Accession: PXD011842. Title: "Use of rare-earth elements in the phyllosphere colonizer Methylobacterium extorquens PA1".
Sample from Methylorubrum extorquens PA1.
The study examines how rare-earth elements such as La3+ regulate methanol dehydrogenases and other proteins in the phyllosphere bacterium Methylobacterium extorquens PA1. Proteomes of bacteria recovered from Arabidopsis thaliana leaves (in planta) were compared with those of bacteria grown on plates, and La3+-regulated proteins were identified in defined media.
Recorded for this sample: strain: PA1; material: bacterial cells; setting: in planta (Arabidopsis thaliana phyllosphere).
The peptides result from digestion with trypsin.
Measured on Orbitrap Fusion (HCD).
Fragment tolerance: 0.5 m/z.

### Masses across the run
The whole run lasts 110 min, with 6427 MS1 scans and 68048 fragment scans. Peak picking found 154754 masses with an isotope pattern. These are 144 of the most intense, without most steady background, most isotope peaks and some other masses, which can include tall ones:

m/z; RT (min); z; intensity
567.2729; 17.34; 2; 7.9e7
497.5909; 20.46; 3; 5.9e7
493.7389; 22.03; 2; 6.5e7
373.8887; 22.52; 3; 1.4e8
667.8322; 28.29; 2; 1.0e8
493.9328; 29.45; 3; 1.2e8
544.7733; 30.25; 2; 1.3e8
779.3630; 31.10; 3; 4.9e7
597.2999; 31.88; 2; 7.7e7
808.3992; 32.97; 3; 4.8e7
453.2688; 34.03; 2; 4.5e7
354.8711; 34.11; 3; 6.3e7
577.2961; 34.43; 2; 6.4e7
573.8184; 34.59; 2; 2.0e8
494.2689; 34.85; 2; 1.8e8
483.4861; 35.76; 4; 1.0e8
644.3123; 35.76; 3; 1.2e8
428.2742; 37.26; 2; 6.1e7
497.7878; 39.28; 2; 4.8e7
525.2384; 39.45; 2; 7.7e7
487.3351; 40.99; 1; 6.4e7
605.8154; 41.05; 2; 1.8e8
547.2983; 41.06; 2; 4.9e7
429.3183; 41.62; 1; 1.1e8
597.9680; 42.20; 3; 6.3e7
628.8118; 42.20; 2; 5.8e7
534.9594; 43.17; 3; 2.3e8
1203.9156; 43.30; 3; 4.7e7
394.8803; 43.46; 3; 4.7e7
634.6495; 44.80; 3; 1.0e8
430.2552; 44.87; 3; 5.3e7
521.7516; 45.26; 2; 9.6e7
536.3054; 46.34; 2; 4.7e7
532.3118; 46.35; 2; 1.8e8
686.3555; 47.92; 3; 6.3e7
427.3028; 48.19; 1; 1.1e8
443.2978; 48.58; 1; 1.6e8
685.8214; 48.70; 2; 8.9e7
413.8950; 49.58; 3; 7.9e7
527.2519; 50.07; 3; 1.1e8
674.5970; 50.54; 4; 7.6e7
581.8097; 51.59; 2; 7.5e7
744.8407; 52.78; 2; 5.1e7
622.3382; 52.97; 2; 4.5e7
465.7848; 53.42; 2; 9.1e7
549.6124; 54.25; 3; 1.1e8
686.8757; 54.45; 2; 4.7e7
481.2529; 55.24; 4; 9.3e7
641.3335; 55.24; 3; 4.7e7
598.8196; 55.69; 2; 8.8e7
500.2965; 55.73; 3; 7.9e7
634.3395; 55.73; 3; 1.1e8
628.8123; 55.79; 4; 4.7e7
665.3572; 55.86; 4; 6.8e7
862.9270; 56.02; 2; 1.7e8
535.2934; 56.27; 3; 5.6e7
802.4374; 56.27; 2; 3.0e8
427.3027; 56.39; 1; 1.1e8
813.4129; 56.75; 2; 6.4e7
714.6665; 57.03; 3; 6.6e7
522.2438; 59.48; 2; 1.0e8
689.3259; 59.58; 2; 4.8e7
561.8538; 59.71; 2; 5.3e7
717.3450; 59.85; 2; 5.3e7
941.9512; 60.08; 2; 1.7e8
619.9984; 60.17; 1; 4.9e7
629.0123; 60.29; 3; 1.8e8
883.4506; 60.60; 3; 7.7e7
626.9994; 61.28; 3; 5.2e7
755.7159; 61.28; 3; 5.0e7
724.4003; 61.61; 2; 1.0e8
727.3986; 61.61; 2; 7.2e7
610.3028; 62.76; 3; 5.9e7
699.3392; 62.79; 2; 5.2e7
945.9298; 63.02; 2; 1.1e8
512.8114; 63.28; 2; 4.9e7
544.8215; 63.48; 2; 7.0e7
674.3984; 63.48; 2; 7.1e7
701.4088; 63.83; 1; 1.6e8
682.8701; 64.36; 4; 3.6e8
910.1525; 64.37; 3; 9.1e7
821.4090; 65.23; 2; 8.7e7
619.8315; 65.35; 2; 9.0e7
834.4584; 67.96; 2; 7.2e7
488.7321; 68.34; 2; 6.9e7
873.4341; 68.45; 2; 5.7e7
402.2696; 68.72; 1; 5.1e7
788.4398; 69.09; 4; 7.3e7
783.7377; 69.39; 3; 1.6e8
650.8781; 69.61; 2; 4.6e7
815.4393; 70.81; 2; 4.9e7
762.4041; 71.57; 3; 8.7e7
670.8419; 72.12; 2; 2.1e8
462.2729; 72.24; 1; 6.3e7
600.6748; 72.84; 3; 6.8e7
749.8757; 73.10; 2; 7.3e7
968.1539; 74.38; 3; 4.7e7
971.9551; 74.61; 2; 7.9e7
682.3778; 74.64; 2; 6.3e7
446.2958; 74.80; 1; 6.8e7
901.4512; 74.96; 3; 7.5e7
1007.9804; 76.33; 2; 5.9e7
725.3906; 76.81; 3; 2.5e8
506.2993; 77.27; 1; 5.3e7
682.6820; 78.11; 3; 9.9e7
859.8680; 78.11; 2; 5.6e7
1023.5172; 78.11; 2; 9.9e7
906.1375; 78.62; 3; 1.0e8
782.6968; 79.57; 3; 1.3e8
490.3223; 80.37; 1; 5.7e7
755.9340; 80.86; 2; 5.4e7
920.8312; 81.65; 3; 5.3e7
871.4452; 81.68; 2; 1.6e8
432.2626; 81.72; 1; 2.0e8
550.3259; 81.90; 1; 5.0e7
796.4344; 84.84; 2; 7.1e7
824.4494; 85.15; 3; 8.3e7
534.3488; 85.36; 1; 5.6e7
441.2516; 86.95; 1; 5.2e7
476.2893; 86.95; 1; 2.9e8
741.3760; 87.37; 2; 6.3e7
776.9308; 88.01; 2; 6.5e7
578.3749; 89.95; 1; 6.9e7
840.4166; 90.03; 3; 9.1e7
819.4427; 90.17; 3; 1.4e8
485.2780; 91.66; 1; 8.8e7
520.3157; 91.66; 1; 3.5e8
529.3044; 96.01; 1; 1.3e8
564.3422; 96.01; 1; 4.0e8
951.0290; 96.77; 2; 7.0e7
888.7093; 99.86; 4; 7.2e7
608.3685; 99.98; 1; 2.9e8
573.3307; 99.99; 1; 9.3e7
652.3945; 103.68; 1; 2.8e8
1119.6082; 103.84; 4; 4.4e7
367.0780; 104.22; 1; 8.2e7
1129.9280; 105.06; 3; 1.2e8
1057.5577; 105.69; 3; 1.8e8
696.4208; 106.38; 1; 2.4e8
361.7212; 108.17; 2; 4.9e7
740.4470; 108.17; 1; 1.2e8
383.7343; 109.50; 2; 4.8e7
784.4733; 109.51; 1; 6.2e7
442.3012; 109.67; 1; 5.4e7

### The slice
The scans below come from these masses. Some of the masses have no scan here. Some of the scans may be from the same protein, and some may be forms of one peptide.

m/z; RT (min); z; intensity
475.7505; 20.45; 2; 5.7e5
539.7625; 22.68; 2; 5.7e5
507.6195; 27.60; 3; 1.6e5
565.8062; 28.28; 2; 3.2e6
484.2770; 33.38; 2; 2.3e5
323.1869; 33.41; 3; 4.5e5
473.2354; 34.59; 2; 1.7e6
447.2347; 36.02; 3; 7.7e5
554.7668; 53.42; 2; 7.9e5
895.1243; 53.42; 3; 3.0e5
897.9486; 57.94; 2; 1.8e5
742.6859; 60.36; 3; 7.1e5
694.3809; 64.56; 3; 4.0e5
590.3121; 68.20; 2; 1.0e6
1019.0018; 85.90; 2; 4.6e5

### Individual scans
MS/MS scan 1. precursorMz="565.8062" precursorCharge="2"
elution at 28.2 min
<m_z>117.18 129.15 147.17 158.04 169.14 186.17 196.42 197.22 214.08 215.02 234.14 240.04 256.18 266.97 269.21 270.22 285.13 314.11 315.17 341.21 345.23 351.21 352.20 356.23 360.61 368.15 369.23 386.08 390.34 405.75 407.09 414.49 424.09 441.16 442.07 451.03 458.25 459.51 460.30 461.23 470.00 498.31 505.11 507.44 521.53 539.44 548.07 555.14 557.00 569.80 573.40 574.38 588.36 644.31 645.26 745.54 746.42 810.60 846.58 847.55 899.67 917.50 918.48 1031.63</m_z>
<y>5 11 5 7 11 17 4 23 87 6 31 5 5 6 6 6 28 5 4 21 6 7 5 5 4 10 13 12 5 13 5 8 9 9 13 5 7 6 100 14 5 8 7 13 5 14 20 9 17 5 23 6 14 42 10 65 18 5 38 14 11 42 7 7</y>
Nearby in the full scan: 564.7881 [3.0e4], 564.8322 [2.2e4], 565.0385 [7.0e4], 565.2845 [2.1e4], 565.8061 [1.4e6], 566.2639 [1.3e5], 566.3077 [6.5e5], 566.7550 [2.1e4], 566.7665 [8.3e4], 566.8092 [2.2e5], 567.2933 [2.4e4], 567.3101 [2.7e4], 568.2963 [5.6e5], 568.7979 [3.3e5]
Assignments: 147.17 y1 +K; 234.14 y2 +S; 460.30 y4 +PE; 573.40 y5 +L; 644.31 y6 +A; 745.54 y7 +T; 846.58 y8 +T; 424.09 y8++; 917.50 y9 +A; 1031.63 y10 +N; 214.08 b2 +VN; 285.13 b3 +A; 386.08 b4 +T; 129.15 y1-H2O; 345.23 y3-H2O; 507.44 y10-H2O++; 197.22 b2-NH3; 368.15 b4-H2O; 369.23 b4-NH3; 186.17 a2; 557.00 prec-H2O++; 461.23 y4 iso1; 574.38 y5 iso1; 645.26 y6 iso1; 746.42 y7 iso1; 847.55 y8 iso1; 918.48 y9 iso1
Likeliest peptide: VNATTALPESK, 0.99
Source protein: Photosynthetic reaction center cytochrome c subunit (pufC, A0A2N9AQP8, Methylorubrum extorquens)

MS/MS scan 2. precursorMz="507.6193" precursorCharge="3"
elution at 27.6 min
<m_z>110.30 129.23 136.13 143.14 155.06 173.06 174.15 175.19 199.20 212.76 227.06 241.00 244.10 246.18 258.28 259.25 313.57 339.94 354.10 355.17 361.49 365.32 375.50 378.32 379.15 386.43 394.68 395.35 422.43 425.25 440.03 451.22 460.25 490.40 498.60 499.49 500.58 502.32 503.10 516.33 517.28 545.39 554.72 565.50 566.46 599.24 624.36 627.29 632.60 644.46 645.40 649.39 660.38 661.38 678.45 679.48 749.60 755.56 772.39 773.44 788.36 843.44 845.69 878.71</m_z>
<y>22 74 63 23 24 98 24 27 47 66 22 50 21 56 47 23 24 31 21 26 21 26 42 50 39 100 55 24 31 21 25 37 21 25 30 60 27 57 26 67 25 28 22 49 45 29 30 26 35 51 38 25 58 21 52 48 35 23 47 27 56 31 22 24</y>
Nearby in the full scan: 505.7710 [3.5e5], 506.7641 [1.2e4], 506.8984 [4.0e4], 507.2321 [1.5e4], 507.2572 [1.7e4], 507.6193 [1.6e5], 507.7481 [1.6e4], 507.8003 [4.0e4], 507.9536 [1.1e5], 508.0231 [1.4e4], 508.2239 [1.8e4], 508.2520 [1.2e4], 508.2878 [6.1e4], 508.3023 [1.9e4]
Assignments: 175.19 y1 +R; 516.33 y4 +HGF; 644.46 y5 +Q; 772.39 y6 +Q; 843.44 y7 +A; 422.43 y7++; 632.60 y11++; 258.28 b2 +TR; 355.17 b3 +P; 565.50 b5 +PI; 678.45 b6 +L; 339.94 b6++; 749.60 b7 +A; 375.50 b7++; 627.29 y5-NH3; 110.30 imm H; 517.28 y4 iso1; 773.44 y6 iso1
Likeliest peptide: TRPPILAQQHGFR, 0.99
Source protein: Photosynthetic reaction center cytochrome c subunit (pufC, A0A2N9AQP8, Methylorubrum extorquens)

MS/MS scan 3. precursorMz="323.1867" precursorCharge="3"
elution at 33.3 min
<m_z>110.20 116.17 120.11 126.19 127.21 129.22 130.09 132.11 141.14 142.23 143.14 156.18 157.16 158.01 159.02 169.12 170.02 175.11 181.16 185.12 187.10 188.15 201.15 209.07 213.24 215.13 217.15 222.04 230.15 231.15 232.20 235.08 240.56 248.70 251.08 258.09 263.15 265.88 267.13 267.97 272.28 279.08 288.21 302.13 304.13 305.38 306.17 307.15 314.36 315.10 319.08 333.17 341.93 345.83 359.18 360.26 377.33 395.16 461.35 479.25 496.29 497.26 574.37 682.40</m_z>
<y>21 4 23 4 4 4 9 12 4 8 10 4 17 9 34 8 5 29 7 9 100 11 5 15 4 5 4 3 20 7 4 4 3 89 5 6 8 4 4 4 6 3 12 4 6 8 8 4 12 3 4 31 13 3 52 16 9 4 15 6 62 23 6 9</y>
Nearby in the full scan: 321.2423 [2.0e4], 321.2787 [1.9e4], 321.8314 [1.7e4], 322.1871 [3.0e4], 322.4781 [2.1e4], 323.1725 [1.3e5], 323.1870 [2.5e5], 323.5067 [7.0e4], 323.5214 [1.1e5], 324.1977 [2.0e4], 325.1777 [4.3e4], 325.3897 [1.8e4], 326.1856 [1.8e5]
Assignments: 175.11 y1 +R; 288.21 y2 +I; 359.18 y3 +A; 496.29 y4 +H; 248.70 y4++; 682.40 y5 +W; 341.93 y5++; 377.33 y6++ +A; 215.13 b2 +TL; 305.38 b5++ +AWH; 157.16 y1-H2O; 187.10 a2; 110.20 imm H; 159.02 imm W; 360.26 y3 iso1; 497.26 y4 iso1
Likeliest peptide: TLAWHAIR, 0.99
Source protein: Photosynthetic reaction center cytochrome c subunit (pufC, A0A2N9AQP8, Methylorubrum extorquens)

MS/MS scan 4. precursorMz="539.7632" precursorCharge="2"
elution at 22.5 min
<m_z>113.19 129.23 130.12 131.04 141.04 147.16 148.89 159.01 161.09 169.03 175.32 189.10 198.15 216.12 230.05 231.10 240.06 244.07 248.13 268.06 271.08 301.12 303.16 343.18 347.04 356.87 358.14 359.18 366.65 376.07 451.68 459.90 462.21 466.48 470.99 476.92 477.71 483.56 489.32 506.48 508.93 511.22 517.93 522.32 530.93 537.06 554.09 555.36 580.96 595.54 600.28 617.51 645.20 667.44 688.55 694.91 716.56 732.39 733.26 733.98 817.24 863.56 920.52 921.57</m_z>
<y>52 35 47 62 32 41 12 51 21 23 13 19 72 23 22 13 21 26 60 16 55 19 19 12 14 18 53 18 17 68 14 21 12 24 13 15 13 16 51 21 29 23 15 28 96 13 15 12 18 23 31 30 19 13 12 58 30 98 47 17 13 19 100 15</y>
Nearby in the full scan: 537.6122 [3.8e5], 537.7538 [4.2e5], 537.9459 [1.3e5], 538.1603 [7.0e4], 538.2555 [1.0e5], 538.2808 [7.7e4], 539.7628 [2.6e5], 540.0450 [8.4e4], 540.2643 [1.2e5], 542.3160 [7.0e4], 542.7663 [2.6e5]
Assignments: 147.16 y1 +K; 248.13 y2 +T; 376.07 y3 +Q; 489.32 y4 +I; 617.51 y5 +Q; 732.39 y6 +D; 366.65 y6++; 863.56 y7 +M; 920.52 y8 +G; 511.22 y9++ +T; 159.01 b2 +GT; 216.12 b3 +G; 347.04 b4 +M; 462.21 b5 +D; 129.23 y1-H2O; 141.04 b2-H2O; 198.15 b3-H2O; 131.04 a2; 530.93 prec-H2O++; 733.26 y6 iso1; 921.57 y8 iso1
Likeliest peptide: GTGMDQIQTK, 0.99
Source protein: Photosynthetic reaction center cytochrome c subunit (pufC, A0A2N9AQP8, Methylorubrum extorquens)

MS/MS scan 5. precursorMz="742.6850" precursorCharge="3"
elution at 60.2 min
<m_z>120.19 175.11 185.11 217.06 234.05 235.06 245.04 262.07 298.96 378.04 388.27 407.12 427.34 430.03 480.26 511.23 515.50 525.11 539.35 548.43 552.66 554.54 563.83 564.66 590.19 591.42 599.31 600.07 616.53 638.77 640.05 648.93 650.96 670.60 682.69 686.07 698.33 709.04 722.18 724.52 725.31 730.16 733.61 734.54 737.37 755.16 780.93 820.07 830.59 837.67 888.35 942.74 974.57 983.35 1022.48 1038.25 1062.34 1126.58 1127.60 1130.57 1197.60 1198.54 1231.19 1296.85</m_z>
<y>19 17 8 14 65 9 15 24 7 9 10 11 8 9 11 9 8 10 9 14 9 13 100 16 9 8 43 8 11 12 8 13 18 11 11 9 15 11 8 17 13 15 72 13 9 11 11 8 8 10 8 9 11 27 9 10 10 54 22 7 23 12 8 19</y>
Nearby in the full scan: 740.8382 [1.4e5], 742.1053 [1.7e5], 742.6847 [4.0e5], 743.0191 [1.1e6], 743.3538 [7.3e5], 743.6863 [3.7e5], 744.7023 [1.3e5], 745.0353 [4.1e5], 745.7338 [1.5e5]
Assignments: -
Likeliest peptide: unassigned

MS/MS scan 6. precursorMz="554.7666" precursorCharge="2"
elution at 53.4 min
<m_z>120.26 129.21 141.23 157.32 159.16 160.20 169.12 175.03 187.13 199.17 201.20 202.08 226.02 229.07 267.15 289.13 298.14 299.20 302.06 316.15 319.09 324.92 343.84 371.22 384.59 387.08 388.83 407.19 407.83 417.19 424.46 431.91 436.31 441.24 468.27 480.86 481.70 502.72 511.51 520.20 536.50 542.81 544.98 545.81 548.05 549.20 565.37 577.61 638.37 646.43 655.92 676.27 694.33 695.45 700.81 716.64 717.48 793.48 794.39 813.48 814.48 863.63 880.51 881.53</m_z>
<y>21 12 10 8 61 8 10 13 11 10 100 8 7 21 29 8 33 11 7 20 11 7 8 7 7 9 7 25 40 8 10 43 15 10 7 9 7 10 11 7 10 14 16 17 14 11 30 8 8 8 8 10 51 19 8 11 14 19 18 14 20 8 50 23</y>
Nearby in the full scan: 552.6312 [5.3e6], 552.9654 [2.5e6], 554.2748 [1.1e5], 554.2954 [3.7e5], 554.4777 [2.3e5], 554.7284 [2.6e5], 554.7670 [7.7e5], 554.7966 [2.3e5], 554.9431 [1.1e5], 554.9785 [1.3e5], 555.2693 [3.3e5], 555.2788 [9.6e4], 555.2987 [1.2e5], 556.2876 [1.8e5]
Assignments: 289.13 y2 +NR; 436.31 y3 +F; 565.37 y4 +E; 694.33 y5 +E; 793.48 y6 +V; 880.51 y7 +S; 229.07 b2 +DL; 316.15 b3 +S; 431.91 y7-H2O++; 298.14 b3-H2O; 201.20 a2; 545.81 prec-H2O++; 120.26 imm F; 695.45 y5 iso1; 881.53 y7 iso1
Likeliest peptide: DLSVEEFNR, 0.99
Source protein: Photosynthetic reaction center cytochrome c subunit (pufC, A0A2N9AQP8, Methylorubrum extorquens)

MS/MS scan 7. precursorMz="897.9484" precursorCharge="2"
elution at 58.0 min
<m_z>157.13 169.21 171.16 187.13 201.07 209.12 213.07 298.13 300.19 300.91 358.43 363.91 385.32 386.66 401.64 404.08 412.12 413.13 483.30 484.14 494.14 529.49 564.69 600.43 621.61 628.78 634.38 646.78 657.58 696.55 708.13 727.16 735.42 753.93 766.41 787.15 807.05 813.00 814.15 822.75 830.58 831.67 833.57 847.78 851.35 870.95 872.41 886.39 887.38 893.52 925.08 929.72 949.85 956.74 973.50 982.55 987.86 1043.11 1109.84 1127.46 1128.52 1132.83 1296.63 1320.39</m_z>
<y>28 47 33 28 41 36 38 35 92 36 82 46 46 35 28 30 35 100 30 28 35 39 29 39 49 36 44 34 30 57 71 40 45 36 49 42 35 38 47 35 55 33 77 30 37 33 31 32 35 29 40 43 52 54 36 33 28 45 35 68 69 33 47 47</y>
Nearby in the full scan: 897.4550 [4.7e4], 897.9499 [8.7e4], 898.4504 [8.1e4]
Assignments: 634.38 y6; 830.58 y8 +PV; 1127.46 y11 +PAE; 564.69 y11++; 300.19 b3 +[Carbamyl]-AAN; 413.13 b4 +I; 483.30 b5-NH3; 831.67 y8 iso1
Likeliest peptide: [Carbamyl]-AANISPAPAEPVEAGTEK, 0.40
Source protein: Photosynthetic reaction center cytochrome c subunit (pufC, A0A2N9AQP8, Methylorubrum extorquens), if the peptide is right

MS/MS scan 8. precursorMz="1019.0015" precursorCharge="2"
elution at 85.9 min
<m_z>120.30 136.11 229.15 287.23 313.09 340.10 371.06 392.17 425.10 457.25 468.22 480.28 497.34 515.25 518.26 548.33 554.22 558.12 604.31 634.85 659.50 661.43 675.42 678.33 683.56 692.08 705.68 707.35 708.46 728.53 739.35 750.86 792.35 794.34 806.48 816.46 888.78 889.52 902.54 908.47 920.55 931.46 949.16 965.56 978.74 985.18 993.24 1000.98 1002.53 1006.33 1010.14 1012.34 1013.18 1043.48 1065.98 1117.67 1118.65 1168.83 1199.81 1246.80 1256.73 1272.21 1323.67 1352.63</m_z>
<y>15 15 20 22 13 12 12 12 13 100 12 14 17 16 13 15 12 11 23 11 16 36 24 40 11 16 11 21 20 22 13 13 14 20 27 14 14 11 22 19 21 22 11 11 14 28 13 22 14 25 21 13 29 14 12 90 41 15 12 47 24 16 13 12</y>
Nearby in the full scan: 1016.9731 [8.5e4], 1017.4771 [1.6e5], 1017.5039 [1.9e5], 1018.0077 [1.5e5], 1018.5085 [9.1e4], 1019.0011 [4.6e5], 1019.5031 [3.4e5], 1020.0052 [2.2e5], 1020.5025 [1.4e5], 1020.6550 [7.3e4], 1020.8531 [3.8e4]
Assignments: 457.25 y4; 604.31 y5 +F; 806.48 y7 +TT; 1117.67 y10 +PLT; 1246.80 y11 +E; 229.15 b2 +DL; 515.25 b5 +NGD; 678.33 b6 +Y; 920.55 b8 +IE; 889.52 y8-H2O; 497.34 b5-H2O; 661.43 b6-NH3; 902.54 b8-H2O; 1010.14 prec-H2O++; 136.11 imm Y; 1118.65 y10 iso1
Likeliest peptide: DLNGDYIEPLTTTFPANR, 0.99
Source protein: Photosynthetic reaction center cytochrome c subunit (pufC, A0A2N9AQP8, Methylorubrum extorquens)

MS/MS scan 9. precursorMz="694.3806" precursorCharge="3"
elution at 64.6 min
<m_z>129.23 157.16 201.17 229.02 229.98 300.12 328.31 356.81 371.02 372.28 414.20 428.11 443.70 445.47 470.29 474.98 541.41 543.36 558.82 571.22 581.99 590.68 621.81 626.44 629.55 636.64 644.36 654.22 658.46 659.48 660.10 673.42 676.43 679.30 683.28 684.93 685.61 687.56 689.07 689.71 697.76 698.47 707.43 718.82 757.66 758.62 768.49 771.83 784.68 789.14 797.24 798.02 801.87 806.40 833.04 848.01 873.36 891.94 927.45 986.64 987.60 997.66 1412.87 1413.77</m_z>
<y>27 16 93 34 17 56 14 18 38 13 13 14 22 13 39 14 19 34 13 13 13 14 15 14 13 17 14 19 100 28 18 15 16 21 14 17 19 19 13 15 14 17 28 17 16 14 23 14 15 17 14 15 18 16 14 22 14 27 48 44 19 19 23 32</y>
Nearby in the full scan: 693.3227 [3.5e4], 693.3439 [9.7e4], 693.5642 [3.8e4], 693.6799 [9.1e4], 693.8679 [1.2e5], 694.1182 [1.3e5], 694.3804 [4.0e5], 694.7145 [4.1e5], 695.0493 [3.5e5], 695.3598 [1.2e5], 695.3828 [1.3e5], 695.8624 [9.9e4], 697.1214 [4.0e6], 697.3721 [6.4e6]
Assignments: 543.36 y5; 658.46 y6 +D; 757.66 y7 +V; 986.64 y9 +ND; 1412.87 y13; 806.40 y15++ +AK; 571.22 y16+++ +V; 891.94 y17++ +A; 927.45 y18++ +A; 229.02 b2 +DL; 300.12 b3 +A; 371.02 b4 +A; 470.29 b5 +V; 541.41 b6 +A; 157.16 y1-H2O; 201.17 a2; 659.48 y6 iso1; 987.60 y9 iso1
Likeliest peptide: DLAAVAKPTEVNDVDVAVVR, 0.99
Source protein: LUD domain-containing protein (KEC54_14755, A0AAX3W8V6, Methylorubrum extorquens)

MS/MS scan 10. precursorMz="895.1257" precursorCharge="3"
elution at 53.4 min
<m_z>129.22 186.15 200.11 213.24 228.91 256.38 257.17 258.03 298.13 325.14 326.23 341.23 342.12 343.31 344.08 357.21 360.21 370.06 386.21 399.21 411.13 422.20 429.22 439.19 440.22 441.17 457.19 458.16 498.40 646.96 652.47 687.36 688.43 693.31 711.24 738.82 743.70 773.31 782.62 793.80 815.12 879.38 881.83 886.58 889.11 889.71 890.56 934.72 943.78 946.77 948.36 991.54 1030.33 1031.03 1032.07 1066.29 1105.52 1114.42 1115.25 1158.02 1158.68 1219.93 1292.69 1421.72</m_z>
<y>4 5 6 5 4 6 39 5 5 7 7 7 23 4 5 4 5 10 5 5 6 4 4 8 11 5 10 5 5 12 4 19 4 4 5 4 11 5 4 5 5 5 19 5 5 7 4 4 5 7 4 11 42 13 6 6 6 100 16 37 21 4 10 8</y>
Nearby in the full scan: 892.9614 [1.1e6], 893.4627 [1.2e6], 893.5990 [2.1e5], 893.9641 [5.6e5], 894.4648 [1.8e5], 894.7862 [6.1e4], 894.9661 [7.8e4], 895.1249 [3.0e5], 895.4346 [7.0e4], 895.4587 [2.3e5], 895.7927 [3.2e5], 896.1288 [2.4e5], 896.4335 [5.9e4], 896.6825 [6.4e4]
Assignments: 360.21 y3 +NVK; 652.47 y5 +YE; 879.38 y8 +GAV; 881.83 y17++; 1030.33 y20++ +PAE; 687.36 y20+++; 1114.42 y22++ +PA; 1158.02 y23++ +S; 257.17 b3 +AAN; 370.06 b4 +I; 457.19 b5 +S; 738.82 b16++; 439.19 b5-H2O; 429.22 a5; 991.54 a11; 342.12 y3-H2O or a4; 440.22 b5-NH3 or y8++
Likeliest peptide: AANISPAPAEPVEAGTEKAGAVYENVK, 0.90
Source protein: Photosynthetic reaction center cytochrome c subunit (pufC, A0A2N9AQP8, Methylorubrum extorquens)

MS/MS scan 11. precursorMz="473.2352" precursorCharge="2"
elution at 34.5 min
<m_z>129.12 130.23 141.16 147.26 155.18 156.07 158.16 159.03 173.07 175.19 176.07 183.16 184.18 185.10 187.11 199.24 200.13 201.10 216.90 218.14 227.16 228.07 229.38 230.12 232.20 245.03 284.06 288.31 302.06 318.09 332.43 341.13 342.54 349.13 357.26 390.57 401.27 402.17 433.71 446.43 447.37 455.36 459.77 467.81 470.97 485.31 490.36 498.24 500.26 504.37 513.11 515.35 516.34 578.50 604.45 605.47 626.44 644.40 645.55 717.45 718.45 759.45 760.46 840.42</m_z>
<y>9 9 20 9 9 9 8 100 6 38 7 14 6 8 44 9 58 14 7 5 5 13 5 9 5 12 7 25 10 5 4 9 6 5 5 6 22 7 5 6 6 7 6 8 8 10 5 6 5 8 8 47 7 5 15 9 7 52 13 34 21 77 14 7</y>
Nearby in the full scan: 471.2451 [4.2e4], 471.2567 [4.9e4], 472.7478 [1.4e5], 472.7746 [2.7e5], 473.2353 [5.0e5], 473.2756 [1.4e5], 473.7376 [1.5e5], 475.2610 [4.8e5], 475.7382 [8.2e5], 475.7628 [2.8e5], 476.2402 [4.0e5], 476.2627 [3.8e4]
Assignments: 175.19 y1 +R; 288.31 y2 +I; 401.27 y3 +L; 515.35 y4 +N; 644.40 y5 +E; 759.45 y6 +D; 187.11 b2 +DA; 302.06 b3 +D; 158.16 y1-NH3; 498.24 y4-NH3; 626.44 y5-H2O; 284.06 b3-H2O; 159.03 a2; 402.17 y3 iso1; 516.34 y4 iso1; 645.55 y5 iso1; 760.46 y6 iso1
Likeliest peptide: DADENLIR, 0.99
Source protein: Photosynthetic reaction center cytochrome c subunit (pufC, A0A2N9AQP8, Methylorubrum extorquens)

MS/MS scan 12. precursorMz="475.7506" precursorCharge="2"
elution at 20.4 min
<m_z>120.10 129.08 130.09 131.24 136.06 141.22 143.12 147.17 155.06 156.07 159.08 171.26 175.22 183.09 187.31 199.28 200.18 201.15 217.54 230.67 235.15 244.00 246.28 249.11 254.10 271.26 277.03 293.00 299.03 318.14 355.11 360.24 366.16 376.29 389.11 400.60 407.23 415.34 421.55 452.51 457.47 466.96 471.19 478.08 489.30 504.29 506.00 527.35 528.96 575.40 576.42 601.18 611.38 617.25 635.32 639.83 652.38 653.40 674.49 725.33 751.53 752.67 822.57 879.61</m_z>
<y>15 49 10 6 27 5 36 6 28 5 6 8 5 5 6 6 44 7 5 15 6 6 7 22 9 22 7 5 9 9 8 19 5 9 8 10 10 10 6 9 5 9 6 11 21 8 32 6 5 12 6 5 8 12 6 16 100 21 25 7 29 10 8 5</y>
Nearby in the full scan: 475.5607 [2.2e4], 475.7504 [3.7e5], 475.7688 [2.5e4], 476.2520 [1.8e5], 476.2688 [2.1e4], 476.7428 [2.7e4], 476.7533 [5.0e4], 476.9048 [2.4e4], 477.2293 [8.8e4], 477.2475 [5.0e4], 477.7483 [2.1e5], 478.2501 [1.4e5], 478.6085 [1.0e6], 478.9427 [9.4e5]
Relative to scan 10, this peptide measures about 1732.87 Da lighter. Recurring here: that scan's y3, y5 and y8.
Assignments: 147.17 y1 +K; 246.28 y2 +V; 360.24 y3 +N; 489.30 y4 +E; 652.38 y5 +Y; 751.53 y6 +V; 376.29 y6++; 822.57 y7 +A; 879.61 y8 +G; 129.08 b2 +AG; 200.18 b3 +A; 635.32 y5-NH3; 271.26 a4; 466.96 prec-H2O++; 136.06 imm Y; 653.40 y5 iso1; 752.67 y6 iso1
Likeliest peptide: AGAVYENVK, 0.99
Source protein: Photosynthetic reaction center cytochrome c subunit (pufC, A0A2N9AQP8, Methylorubrum extorquens)

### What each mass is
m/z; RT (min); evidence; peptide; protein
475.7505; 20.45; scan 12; AGAVYENVK; pufC
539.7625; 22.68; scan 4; GTGMDQIQTK; pufC
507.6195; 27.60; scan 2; TRPPILAQQHGFR; pufC
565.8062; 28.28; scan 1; VNATTALPESK; pufC
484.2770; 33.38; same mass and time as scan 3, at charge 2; TLAWHAIR; pufC
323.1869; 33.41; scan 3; TLAWHAIR; pufC
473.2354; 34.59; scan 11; DADENLIR; pufC
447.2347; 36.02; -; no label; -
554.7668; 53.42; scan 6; DLSVEEFNR; pufC
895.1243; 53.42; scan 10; AANISPAPAEPVEAGTEKAGAVYENVK; pufC
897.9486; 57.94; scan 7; [Carbamyl]-AANISPAPAEPVEAGTEK (only a guess); pufC, if the peptide is right
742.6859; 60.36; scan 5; no label; -
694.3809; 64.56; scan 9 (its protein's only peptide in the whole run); DLAAVAKPTEVNDVDVAVVR; LUD domain-containing protein (A0AAX3W8V6) (rests on one peptide)
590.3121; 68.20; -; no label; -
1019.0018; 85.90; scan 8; DLNGDYIEPLTTTFPANR; pufC

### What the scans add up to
- Scans 1, 2, 3, 4, 6, 8, 10, 11 and 12: 9 peptides of Photosynthetic reaction center cytochrome c subunit (pufC, A0A2N9AQP8, Methylorubrum extorquens). These scans cover residues 27-49, 57-83, 87-95, 214-232, 277-284 and 288-305 of its 369 residues. Scan 7 may belong here too.